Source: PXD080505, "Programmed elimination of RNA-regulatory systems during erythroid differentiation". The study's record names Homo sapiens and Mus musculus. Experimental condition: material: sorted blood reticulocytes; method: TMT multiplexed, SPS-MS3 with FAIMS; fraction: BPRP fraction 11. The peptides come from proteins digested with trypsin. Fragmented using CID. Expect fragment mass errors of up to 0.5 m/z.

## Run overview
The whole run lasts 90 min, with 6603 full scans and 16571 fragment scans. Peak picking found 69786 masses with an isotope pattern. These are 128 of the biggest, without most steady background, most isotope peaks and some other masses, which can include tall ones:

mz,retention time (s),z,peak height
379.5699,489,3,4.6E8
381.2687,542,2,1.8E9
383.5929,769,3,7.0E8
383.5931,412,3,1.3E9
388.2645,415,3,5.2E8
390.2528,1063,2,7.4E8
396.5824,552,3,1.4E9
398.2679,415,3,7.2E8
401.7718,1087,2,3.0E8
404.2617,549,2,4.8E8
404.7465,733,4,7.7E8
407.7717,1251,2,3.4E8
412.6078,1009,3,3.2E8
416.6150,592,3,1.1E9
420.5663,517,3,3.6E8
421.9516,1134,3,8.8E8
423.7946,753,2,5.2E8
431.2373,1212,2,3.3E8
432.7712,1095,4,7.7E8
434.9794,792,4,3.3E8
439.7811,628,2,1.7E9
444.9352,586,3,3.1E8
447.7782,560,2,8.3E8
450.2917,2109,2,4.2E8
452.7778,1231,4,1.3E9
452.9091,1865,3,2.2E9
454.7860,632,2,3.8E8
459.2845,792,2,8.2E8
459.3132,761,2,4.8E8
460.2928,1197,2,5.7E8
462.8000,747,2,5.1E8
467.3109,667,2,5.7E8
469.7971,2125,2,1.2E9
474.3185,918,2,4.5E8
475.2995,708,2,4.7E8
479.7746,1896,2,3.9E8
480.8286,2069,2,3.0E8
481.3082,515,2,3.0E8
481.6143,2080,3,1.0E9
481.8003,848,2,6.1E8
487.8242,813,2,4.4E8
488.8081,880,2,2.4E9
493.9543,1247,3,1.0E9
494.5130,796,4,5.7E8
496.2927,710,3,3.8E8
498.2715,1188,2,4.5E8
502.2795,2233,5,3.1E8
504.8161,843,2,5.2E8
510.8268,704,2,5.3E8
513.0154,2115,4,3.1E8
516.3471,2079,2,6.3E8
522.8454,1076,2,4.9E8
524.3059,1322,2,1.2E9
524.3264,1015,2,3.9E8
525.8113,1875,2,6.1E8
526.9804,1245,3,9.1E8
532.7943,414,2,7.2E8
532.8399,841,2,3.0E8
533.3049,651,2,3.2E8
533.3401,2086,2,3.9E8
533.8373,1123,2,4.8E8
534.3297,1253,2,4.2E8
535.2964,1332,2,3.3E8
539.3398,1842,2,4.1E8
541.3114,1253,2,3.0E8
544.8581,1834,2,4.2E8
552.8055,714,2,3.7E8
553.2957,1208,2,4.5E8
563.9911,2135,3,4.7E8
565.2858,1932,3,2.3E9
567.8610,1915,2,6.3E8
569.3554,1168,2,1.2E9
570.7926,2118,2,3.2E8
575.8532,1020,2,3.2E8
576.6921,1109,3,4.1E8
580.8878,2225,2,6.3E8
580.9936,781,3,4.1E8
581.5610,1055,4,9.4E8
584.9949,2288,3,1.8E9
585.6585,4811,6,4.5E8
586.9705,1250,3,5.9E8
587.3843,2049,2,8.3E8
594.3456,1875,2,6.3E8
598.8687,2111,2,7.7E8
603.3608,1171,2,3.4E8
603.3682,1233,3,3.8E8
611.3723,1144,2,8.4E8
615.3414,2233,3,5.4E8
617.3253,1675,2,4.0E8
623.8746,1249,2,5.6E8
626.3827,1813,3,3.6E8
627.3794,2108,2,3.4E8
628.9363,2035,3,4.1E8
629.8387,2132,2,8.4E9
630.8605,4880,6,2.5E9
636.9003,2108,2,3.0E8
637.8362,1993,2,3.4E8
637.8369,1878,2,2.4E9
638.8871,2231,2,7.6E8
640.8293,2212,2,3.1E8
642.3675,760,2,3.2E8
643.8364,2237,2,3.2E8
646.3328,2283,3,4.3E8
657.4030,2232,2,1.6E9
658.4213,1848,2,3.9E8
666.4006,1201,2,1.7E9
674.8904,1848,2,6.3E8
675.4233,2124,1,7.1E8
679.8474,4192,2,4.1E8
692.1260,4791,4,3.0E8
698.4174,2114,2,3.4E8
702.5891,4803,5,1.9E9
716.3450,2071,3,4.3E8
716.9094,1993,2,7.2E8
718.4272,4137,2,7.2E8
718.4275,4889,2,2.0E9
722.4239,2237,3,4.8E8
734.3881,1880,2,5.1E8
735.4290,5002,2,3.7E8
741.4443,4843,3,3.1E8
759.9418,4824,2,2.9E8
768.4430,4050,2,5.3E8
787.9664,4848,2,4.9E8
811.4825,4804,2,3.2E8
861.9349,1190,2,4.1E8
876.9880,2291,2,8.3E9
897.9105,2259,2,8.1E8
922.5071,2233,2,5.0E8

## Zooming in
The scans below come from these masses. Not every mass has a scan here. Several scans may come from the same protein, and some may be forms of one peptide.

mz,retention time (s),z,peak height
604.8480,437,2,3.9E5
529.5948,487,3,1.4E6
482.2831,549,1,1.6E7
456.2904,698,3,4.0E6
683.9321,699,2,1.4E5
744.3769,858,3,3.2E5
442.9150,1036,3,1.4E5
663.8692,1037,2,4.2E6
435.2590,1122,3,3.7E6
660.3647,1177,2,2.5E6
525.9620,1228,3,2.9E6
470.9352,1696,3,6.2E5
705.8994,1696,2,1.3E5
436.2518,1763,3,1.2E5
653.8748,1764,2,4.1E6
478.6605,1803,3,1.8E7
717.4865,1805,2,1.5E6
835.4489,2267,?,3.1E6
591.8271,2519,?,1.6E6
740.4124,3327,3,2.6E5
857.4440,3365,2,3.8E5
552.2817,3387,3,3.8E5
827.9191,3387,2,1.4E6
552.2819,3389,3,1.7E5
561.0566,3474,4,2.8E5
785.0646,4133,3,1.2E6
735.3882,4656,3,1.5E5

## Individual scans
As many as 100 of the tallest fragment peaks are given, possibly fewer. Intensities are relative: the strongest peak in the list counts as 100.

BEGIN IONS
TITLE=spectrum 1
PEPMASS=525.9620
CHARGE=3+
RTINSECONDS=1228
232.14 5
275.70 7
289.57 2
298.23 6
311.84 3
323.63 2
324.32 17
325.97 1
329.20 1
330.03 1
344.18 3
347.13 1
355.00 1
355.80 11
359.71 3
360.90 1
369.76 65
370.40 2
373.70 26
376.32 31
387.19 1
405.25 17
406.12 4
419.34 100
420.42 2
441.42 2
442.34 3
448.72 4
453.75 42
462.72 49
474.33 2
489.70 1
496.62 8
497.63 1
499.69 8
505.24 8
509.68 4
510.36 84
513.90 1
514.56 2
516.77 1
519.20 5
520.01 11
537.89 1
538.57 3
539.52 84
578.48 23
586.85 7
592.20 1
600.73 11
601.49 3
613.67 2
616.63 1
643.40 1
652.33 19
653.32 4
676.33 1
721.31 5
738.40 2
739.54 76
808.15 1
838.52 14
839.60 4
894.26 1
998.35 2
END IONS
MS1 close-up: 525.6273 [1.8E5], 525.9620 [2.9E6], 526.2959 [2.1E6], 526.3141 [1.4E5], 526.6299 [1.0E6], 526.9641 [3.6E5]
What it could be:
  (+229.16)-NPHC(+57.02)VSLYK(+229.16), confident, 99%
Assignments:
419.34 b5++
539.52 y2+
510.36 b7-H2O++
739.54 y4+
369.76 b4++
462.72 b6++
453.75 b6-H2O++
376.32 y1+
373.70 y7-H2O+++ or y7-NH3+++
578.48 b3+
652.33 y3+
838.52 y5+
600.73 b8++
653.32 y3+ M+1
839.60 y5+ M+1
344.18 b1+
738.40 b4+
441.42 b2+

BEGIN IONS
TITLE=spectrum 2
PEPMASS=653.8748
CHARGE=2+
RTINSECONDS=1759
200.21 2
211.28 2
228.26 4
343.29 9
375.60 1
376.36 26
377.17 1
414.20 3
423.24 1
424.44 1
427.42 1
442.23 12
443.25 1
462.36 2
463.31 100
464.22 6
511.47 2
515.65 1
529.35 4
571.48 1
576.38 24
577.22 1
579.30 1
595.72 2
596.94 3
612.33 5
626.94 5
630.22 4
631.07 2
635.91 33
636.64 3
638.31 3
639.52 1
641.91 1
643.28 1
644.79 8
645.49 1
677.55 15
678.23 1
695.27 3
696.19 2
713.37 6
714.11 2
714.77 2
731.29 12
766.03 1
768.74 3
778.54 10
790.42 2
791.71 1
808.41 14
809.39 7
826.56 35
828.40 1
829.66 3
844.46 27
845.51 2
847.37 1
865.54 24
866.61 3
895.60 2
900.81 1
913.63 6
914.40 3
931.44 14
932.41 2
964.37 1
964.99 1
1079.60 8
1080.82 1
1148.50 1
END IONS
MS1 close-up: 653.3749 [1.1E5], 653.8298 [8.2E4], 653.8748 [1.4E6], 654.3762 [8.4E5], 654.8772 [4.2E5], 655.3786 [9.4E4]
What it could be:
  NIDVSTTISK(+229.16), confident, 99%
Assignments:
463.31 y2+
826.56 b8-H2O+
844.46 b8+
376.36 y1+
576.38 y3+
865.54 y6+
677.55 y4+
931.44 b9+
731.29 b7+
442.23 b4+
778.54 y5+
343.29 b3+
1079.60 y8+
644.79 parent-H2O++
464.22 y2+ M+1
913.63 b9-H2O+
713.37 b7-H2O+
612.33 b6-H2O+
228.26 b2+
630.22 b6+
529.35 b5+
414.20 a4+
866.61 y6+ M+1
596.94 y9++
845.51 b8+ M+1
932.41 b9+ M+1
443.25 b4+ M+1
577.22 y3+ M+1
377.17 y1+ M+1

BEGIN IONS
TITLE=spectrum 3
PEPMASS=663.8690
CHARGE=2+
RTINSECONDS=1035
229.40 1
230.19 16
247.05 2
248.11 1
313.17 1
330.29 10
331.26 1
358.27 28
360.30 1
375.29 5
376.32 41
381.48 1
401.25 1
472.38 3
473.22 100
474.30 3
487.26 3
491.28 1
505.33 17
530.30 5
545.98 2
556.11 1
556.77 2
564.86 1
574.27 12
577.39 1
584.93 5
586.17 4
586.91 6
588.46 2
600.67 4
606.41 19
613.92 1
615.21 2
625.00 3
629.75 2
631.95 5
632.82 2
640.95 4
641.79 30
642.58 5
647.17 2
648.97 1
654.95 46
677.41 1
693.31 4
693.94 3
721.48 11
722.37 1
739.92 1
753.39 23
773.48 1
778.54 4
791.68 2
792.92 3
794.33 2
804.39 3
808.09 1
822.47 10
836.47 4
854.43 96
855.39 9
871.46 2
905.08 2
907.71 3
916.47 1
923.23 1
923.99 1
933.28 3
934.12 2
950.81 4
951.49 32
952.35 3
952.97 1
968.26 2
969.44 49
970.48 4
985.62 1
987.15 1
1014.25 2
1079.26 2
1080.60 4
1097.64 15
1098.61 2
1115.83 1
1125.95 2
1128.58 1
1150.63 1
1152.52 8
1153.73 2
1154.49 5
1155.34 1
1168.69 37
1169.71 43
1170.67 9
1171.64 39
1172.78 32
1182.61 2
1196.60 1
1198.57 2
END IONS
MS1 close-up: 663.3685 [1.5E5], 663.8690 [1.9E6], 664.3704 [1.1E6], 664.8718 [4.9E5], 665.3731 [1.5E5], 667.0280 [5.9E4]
What it could be:
  (+229.16)-QDTFTEK(+229.16), confident, 99%
Assignments:
473.22 b2+
854.43 y5+
969.44 y6+
654.95 parent-H2O++
376.32 y1+
951.49 b6+
358.27 b1+
753.39 y4+
606.41 y3+
505.33 y2+
574.27 b3+
721.48 b4+
330.29 a1+
822.47 b5+
855.39 y5+ M+1
970.48 y6+ M+1
836.47 y5-H2O+
804.39 b5-H2O+
487.26 y2-H2O+
952.35 b6+ M+1
474.30 b2+ M+1
722.37 b4+ M+1

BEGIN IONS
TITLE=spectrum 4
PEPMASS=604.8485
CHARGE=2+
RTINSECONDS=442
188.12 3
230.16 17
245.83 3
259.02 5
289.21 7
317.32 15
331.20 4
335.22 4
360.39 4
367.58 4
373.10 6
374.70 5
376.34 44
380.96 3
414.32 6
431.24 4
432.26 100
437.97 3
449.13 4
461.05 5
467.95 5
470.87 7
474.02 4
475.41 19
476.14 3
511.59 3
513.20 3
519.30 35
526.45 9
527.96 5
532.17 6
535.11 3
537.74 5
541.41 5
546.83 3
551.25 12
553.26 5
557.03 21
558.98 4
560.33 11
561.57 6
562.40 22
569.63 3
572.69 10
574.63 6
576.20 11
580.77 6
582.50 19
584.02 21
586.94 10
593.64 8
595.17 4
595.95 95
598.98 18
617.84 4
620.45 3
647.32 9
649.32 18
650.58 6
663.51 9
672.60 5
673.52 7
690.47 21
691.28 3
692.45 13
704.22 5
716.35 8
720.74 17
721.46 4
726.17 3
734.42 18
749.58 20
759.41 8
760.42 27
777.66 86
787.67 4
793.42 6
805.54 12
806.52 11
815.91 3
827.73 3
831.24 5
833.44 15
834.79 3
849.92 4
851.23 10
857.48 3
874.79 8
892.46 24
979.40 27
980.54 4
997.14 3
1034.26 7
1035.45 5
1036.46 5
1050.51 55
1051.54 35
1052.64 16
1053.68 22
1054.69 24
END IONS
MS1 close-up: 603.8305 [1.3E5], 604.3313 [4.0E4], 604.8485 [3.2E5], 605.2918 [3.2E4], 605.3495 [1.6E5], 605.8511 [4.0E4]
What it could be:
  (+229.16)-SDQSSVK(+229.16), confident, 98%
Assignments:
432.26 b2+
595.95 parent-H2O++
777.66 y5+
376.34 y1+
892.46 y6+
562.40 y3+
475.41 y2+
649.32 y4+
734.42 b5+
833.44 b6+
317.32 b1+
560.33 b3+
647.32 b4+
716.35 b5-H2O+
289.21 a1+
414.32 b2-H2O+

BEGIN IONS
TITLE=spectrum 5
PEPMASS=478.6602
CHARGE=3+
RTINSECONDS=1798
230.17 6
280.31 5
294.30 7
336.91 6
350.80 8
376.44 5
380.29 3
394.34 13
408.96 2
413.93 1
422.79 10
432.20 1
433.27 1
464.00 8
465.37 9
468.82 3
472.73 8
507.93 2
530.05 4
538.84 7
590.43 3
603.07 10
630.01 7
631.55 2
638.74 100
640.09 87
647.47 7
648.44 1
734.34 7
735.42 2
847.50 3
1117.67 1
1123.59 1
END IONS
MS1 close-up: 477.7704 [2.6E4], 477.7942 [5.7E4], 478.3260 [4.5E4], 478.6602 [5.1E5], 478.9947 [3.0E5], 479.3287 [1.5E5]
What it could be:
  (+229.16)-K(+229.16)LSGLTK(+229.16), confident, 99%
Assignments:
394.34 b3++
422.79 b4++
350.80 b2++
472.73 parent-H2O+++
734.34 y5+
647.47 y4+
294.30 b1++
376.44 y1+
530.05 b6++
847.50 y6+
590.43 y3+
735.42 y5+ M+1
648.44 y4+ M+1

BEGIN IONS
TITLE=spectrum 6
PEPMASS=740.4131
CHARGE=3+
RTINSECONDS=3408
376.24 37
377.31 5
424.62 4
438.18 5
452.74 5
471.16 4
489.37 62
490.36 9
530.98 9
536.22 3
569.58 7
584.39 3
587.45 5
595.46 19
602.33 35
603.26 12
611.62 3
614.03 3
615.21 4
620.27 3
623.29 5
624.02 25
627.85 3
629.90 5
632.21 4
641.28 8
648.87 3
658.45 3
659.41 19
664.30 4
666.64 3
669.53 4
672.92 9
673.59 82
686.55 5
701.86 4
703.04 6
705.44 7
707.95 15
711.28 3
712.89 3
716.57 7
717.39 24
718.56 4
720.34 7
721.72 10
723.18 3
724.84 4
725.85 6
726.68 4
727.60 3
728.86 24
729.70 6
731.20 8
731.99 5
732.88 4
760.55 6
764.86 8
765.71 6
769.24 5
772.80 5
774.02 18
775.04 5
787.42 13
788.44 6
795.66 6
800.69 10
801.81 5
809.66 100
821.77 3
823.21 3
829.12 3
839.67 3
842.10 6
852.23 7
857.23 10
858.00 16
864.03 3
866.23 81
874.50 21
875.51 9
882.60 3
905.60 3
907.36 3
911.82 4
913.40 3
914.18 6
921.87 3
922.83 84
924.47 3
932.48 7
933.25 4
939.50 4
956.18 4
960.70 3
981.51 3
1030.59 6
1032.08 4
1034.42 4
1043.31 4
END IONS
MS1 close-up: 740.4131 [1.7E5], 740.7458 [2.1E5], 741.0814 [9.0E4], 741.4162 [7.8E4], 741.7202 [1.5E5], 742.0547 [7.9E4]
What it could be:
  (+229.16)-AHSPFYQEGVSNALLK(+229.16), confident, 99%
Assignments:
809.66 b13++
922.83 b15++
673.59 y4+ or b10++
866.23 b14++
489.37 y2+
376.24 y1+
602.33 y3+
624.02 b9++
874.50 y6+
595.46 b8++
774.02 b12++
707.95 b11-H2O++
787.42 y5+
603.26 y3+ M+1
490.36 y2+ M+1
530.98 b7++
875.51 y6+ M+1
764.86 b12-H2O++
932.48 b6+
1030.59 y8+
788.44 y5+ M+1
438.18 b2+
377.31 y1+ M+1

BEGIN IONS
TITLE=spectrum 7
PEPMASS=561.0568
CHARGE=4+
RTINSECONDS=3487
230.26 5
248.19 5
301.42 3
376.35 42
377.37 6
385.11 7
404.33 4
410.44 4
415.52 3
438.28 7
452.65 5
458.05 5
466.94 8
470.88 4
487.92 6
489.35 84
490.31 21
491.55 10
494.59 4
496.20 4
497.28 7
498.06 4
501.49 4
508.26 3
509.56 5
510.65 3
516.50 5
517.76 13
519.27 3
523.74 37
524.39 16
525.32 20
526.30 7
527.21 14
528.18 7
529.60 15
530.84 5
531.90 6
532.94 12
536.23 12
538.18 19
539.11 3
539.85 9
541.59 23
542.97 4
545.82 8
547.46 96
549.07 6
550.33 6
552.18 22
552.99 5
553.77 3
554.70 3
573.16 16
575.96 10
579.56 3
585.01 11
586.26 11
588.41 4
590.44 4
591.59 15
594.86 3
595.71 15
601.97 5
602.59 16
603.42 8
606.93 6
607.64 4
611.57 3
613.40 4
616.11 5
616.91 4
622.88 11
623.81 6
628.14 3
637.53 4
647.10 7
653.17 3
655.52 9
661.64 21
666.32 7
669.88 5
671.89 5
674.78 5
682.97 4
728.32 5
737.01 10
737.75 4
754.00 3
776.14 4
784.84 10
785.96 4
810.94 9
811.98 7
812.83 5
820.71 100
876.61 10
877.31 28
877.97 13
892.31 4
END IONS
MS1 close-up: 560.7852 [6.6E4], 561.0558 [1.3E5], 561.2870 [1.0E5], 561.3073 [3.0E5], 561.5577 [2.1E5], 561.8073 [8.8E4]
What it could be: no confident match

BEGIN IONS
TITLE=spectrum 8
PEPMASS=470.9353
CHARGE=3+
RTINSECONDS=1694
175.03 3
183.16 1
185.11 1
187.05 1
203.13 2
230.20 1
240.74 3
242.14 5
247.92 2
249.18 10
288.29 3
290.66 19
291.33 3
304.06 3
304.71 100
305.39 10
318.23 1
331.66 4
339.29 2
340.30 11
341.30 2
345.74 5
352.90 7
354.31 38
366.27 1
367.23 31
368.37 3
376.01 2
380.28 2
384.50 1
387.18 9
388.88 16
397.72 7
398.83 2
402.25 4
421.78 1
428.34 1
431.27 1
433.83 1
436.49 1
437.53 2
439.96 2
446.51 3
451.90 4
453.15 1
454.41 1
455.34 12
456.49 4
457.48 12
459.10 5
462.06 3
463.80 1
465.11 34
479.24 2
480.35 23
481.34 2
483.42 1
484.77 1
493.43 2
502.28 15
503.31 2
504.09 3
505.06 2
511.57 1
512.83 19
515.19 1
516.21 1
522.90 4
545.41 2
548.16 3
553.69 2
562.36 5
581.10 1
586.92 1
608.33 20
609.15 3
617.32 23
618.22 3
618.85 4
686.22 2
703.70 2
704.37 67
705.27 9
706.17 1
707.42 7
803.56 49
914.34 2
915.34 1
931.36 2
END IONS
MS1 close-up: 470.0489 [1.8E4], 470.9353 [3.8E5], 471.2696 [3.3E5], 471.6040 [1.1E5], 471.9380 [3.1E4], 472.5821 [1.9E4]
What it could be:
  (+229.16)-HLQVSDDVIR, confident, 99%
Assignments:
304.71 b3++
704.37 y6+
803.56 y7+
354.31 b4++
465.11 parent-H2O+++
367.23 b1+
480.35 b2+
617.32 y5+
608.33 b3+
512.83 b7++
388.88 b5-H2O++
502.28 y4+
457.48 y8-H2O++
455.34 b6++
387.18 y3+
705.27 y6+ M+1
397.72 b5++
352.90 y6++
707.42 b4+
562.36 b8++
402.25 y7++
618.85 b9++
522.90 y9++
288.29 y2+
368.37 b1+ M+1
240.74 b2++
175.03 y1+
618.22 y5+ M+1
609.15 b3+ M+1
481.34 b2+ M+1
339.29 a1+
503.31 y4+ M+1

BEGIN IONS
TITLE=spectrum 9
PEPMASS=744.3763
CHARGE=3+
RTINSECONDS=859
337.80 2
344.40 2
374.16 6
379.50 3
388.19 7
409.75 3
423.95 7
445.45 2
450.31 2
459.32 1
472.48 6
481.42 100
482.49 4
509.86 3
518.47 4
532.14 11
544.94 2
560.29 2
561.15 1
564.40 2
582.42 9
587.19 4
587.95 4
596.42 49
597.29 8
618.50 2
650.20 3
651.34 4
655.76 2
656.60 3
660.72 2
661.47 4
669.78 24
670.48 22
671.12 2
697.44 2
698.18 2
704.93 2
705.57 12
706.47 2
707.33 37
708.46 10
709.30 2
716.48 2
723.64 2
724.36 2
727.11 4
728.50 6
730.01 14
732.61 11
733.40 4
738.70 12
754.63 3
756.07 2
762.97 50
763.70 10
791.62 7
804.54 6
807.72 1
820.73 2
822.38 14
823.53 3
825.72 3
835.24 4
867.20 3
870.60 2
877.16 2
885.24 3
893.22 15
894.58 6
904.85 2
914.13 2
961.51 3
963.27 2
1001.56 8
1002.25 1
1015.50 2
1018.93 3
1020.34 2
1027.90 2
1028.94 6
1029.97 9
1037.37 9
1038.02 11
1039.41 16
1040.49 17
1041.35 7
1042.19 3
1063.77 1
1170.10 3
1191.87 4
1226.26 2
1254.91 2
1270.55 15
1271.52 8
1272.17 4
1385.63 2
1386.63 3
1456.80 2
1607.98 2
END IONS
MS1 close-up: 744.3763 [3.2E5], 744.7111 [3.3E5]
What it could be:
  (+229.16)-K(+229.16)STADTEFADGSTTGER, confident, 99%
Assignments:
481.42 b5++
762.97 b10++
596.42 b7++
707.33 y7+
669.78 b8++
1040.49 y10+
1270.55 y12+
822.38 y8+
738.70 parent-H2O+++
705.57 b9++
532.14 b6++
708.46 y7+ M+1
1271.52 y12+ M+1
423.95 b4++
1041.35 y10+ M+1
791.62 b11++
1028.94 b16++
823.53 y8+ M+1
961.51 b5+
650.20 y6+
337.80 b2++

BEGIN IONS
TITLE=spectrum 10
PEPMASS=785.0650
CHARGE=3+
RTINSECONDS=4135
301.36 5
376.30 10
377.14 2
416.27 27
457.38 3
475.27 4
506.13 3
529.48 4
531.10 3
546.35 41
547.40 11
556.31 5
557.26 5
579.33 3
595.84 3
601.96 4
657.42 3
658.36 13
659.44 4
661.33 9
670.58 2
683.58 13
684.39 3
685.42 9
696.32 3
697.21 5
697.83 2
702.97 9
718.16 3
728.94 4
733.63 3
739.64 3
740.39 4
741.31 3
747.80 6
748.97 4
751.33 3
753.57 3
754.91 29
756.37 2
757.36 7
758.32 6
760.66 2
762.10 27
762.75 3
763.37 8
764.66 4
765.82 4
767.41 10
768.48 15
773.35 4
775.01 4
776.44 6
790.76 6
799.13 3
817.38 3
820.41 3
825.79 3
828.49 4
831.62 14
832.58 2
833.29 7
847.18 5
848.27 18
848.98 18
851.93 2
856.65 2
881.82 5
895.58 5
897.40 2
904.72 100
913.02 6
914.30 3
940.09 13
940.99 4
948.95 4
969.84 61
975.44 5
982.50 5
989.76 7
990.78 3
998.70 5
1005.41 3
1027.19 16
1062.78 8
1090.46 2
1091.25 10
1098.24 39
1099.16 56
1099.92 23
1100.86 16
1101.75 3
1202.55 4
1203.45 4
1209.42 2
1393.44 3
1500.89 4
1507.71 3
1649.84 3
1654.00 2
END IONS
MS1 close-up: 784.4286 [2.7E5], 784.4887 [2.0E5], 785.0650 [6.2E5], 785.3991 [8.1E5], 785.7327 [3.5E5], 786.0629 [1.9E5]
What it could be:
  (+229.16)-ADIEVAC(+57.02)YGYEGIDAVK(+229.16) with a sodium ion in place of a proton (+21.982 Da); the site is not settled, fairly confident, 90%
Assignments:
904.72 b14++
969.84 y15++
546.35 y3+
762.10 b11++
416.27 b2+
848.27 y13++
1027.19 y16++
831.62 y6+
658.36 b4+
683.58 y10++
940.09 b15++
547.40 y3+ M+1
376.30 y1+
661.33 y4+
763.37 y11++
757.36 b5+
913.02 y14++
301.36 b1+
982.50 y7+
1202.55 y9+
1203.45 y9+ M+1
601.96 y9++
659.44 b4+ M+1
475.27 y2+
828.49 b6+
457.38 y2-H2O+
1507.71 y11-H2O+
377.14 y1+ M+1
832.58 y6+ M+1

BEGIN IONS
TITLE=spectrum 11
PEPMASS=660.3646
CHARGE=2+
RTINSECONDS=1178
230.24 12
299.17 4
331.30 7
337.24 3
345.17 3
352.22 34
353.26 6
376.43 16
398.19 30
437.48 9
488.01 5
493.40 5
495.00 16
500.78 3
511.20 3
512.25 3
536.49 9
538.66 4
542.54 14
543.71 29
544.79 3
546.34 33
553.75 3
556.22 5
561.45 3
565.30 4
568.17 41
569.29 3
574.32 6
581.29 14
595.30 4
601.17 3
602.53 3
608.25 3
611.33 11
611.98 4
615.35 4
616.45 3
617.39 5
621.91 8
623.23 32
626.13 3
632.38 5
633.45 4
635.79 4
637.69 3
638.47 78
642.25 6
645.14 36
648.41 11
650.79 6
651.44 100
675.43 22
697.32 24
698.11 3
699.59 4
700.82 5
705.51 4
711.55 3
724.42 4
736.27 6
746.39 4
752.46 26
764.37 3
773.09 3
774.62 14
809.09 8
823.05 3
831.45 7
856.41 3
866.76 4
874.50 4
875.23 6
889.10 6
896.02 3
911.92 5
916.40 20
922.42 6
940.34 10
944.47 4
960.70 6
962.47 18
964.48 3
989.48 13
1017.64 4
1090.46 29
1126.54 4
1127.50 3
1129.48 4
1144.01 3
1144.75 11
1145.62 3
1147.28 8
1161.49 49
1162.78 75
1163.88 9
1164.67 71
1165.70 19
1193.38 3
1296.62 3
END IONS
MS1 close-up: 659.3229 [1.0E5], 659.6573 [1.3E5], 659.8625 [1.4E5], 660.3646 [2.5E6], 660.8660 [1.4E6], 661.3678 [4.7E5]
What it could be:
  (+229.16)-TYEEGLK(+229.16), carrying a sodium ion in place of a proton (+21.982 Da) at an undetermined site, fairly confident, 90%
Assignments:
651.44 parent-H2O++
645.14 b3+
546.34 y3+
675.43 y4+
916.40 a6+
376.43 y1+
989.48 y6+
831.45 b5+
331.30 b1+
617.39 a3+
944.47 b6+

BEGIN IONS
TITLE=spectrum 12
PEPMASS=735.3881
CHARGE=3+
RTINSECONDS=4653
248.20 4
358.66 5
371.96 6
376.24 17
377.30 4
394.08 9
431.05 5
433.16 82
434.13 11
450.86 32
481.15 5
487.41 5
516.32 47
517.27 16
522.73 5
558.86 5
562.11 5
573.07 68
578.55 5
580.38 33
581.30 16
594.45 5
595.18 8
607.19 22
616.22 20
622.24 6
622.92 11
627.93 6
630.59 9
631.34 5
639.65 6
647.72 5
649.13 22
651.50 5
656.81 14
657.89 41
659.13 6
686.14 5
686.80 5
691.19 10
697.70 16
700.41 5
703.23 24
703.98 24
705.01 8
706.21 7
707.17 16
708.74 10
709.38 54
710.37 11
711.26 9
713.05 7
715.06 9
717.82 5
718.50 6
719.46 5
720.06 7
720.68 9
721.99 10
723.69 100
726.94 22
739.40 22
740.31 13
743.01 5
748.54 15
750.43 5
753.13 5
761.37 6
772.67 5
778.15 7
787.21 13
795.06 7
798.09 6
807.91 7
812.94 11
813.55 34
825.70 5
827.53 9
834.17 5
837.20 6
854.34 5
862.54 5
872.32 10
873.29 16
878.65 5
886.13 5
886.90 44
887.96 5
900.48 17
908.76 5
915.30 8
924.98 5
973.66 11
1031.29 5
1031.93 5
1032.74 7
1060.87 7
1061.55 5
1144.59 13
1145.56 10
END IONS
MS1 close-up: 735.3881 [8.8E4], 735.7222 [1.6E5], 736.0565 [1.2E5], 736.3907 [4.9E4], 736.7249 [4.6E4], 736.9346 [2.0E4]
What it could be:
  (+229.16)-AAPSC(+57.02)AIMISTYEFGK(+229.16), confident, 99%
Assignments:
433.16 y2+
573.07 b9++
709.38 y4+
516.32 b8++
886.90 b14++
657.89 b11-H2O++
580.38 y3+
450.86 b7++
739.40 b12-H2O++
616.22 b10++
376.24 y1+
900.48 b7+
581.30 y3+ M+1
748.54 b12++
1144.59 b9+
710.37 y4+ M+1
434.13 y2+ M+1
812.94 b13++
1145.56 b9+ M+1
872.32 y5+
377.30 y1+ M+1

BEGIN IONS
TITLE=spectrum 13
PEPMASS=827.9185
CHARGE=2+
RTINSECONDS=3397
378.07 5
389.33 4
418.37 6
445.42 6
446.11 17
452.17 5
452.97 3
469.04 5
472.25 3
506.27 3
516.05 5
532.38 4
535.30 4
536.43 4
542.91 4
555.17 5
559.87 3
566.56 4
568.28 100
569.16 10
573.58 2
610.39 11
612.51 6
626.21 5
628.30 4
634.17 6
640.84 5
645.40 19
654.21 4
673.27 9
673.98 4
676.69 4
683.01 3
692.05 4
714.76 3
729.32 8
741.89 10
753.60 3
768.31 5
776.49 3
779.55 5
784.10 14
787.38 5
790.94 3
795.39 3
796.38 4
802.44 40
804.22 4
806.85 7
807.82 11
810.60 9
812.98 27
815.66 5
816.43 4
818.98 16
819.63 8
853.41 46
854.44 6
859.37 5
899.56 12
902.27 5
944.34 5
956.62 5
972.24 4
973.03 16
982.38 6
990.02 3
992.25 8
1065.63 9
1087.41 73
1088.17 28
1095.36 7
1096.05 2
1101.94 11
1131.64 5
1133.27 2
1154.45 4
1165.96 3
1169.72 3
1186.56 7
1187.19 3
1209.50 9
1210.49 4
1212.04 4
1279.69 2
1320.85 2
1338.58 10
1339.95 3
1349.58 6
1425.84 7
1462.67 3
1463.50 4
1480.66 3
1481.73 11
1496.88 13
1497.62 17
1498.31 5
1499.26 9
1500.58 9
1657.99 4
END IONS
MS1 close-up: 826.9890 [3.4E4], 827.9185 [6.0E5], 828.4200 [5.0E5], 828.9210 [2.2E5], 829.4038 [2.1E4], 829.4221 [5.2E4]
What it could be:
  (+229.16)-SENLEGLDVYMR, confident, 99%
Assignments:
568.28 y4+
1087.41 b8+
853.41 y7+
802.44 b5+
645.40 a4+
446.11 b2+
818.98 parent-H2O++
784.10 b5-H2O+
1338.58 y11+
569.16 y4+ M+1
673.27 b4+
1209.50 y10+
1095.36 y9+
1186.56 b9+
854.44 y7+ M+1
1349.58 b10+
982.38 y8+
859.37 b6+
469.04 y3+
452.17 y3-NH3+
796.38 y6+
1210.49 y10+ M+1
1480.66 b11+
1462.67 b11-H2O+

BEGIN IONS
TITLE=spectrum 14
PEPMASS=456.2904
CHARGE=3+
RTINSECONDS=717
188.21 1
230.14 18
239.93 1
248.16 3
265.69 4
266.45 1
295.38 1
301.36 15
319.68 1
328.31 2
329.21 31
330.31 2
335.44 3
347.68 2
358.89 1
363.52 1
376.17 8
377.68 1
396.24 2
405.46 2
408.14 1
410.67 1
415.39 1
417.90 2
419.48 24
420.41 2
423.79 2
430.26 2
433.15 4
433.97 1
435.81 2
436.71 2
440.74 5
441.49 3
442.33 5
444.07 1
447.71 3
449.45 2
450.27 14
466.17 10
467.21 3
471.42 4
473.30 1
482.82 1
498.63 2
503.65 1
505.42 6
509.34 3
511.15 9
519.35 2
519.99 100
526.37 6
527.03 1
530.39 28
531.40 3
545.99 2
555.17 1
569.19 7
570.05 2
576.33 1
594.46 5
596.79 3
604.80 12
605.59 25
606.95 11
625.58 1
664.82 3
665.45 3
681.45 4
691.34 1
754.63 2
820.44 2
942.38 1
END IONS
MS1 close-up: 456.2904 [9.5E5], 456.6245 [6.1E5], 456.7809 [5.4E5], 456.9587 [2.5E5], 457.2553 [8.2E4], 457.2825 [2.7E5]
What it could be:
  (+229.16)-VPPASRPGK(+229.16), confident, 98%
Assignments:
519.99 y8++
329.21 b1+
530.39 y3+
419.48 b6++
301.36 a1+
450.27 parent-H2O+++
511.15 y8-H2O++ or y8-NH3++
376.17 y1+
505.42 b3-H2O+
594.46 b4+
681.45 b5+
265.69 y3++
433.15 y2+
471.42 y7++
531.40 y3+ M+1
433.97 y2+ M+1

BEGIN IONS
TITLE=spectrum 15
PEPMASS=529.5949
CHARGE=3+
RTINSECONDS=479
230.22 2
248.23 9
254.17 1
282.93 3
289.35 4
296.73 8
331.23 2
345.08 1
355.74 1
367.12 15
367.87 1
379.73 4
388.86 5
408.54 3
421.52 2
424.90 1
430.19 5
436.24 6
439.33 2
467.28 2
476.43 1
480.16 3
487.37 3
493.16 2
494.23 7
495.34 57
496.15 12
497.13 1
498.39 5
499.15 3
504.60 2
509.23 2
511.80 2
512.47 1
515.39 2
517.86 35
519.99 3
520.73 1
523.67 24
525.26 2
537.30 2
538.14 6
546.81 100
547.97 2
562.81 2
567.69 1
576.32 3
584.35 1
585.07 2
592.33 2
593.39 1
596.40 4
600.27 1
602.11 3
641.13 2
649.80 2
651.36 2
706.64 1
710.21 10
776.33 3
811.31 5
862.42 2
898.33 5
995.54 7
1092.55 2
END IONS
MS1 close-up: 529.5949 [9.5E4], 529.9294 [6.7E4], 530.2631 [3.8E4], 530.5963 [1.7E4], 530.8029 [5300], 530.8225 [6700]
What it could be:
  (+229.16)-HQPPSTNC(+57.02)FGGR, confident, 99%
Assignments:
546.81 y10++
495.34 b2+
523.67 parent-H2O+++
367.12 b1+
496.15 b2+ M+1
710.21 y6+
248.23 b2++
296.73 b3++
995.54 y9+
436.24 y4+
388.86 b5++
498.39 y9++
811.31 y7+
898.33 y8+
596.40 y5+
289.35 y3+
576.32 b8++
776.33 b5+
439.33 b6++
649.80 b9++

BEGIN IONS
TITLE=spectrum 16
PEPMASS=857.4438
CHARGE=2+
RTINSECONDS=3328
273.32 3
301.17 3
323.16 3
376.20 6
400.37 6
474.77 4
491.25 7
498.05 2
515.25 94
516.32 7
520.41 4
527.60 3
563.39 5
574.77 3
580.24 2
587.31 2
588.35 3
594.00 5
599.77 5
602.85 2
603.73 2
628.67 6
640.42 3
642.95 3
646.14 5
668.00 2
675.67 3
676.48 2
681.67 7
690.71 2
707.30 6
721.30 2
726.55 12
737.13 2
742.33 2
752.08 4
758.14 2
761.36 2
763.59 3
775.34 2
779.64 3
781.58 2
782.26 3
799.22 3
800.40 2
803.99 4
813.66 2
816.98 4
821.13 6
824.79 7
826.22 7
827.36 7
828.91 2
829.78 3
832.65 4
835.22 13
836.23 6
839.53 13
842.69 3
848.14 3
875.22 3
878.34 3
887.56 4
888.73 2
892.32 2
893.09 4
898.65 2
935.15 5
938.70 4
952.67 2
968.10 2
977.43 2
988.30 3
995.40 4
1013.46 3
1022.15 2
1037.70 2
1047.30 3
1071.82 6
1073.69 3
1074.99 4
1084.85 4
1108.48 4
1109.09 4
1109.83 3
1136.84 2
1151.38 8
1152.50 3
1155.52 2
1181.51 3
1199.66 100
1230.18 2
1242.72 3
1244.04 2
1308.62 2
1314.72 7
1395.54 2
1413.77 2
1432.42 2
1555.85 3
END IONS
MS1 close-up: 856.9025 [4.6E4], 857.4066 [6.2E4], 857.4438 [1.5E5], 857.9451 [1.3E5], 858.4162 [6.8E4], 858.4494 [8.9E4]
What it could be:
  (+229.16)-AVYYTWADPVGSR, confident, 99%
Assignments:
1199.66 b8+
515.25 y5+
726.55 b4+
1151.38 y10+
1314.72 y11+
516.32 y5+ M+1
563.39 b3+
887.56 y8+
1013.46 b6+
273.32 a1+
1152.50 y10+ M+1
888.73 y8+ M+1

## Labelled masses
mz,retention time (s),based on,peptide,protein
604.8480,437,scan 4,(+229.16)-SDQSSVK(+229.16),Ythdc2
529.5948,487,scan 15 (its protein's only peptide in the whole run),(+229.16)-HQPPSTNC(+57.02)FGGR,Wwp2 (rests on one peptide)
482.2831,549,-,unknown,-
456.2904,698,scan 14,(+229.16)-VPPASRPGK(+229.16),Ncaph
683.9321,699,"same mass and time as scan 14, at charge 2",(+229.16)-VPPASRPGK(+229.16),Ncaph
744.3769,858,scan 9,(+229.16)-K(+229.16)STADTEFADGSTTGER,Ythdc2
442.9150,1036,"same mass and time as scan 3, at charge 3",(+229.16)-QDTFTEK(+229.16),Vps13a
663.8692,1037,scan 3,(+229.16)-QDTFTEK(+229.16),Vps13a
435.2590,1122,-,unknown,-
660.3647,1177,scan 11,"(+229.16)-TYEEGLK(+229.16) plus a sodium ion in place of a proton (+21.982 Da), site not determined",Stip1
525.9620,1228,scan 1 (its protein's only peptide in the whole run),(+229.16)-NPHC(+57.02)VSLYK(+229.16),Dpp8 (rests on one peptide)
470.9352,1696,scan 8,(+229.16)-HLQVSDDVIR,Rab3gap2
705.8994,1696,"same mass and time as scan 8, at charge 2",(+229.16)-HLQVSDDVIR,Rab3gap2
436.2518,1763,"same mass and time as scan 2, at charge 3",NIDVSTTISK(+229.16),Ncaph
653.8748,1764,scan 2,NIDVSTTISK(+229.16),Ncaph
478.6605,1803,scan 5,(+229.16)-K(+229.16)LSGLTK(+229.16),Ncaph
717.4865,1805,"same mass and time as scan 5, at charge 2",(+229.16)-K(+229.16)LSGLTK(+229.16),Ncaph
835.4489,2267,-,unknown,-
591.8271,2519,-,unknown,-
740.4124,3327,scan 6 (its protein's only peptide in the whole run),(+229.16)-AHSPFYQEGVSNALLK(+229.16),Asb6 (rests on one peptide)
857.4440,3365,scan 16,(+229.16)-AVYYTWADPVGSR,Vps13a
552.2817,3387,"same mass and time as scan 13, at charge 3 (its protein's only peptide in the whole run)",(+229.16)-SENLEGLDVYMR,Saal1 (rests on one peptide)
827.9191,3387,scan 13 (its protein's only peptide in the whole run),(+229.16)-SENLEGLDVYMR,Saal1 (rests on one peptide)
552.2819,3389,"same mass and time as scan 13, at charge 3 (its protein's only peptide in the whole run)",(+229.16)-SENLEGLDVYMR,Saal1 (rests on one peptide)
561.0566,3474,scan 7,unknown,-
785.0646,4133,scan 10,"(+229.16)-ADIEVAC(+57.02)YGYEGIDAVK(+229.16) plus a sodium ion in place of a proton (+21.982 Da), site not determined",Eif2s1
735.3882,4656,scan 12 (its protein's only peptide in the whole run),(+229.16)-AAPSC(+57.02)AIMISTYEFGK(+229.16),Slc25a39 (rests on one peptide)

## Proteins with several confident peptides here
- Scans 2, 5 and 14: 3 peptides of Condensin complex subunit 2 (Ncaph, Q8C156). These scans cover residues 30-38, 87-96 and 676-682 of its 731 residues.
- Scans 3 and 16: 2 peptides of Intermembrane lipid transfer protein VPS13A (Vps13a, Q5H8C4). These scans cover residues 136-142 and 2437-2449 of its 3166 residues.
- Scans 4 and 9: 2 peptides of 3'-5' RNA helicase YTHDC2 (Ythdc2, B2RR83). These scans cover residues 1215-1231 and 1263-1269 of its 1445 residues.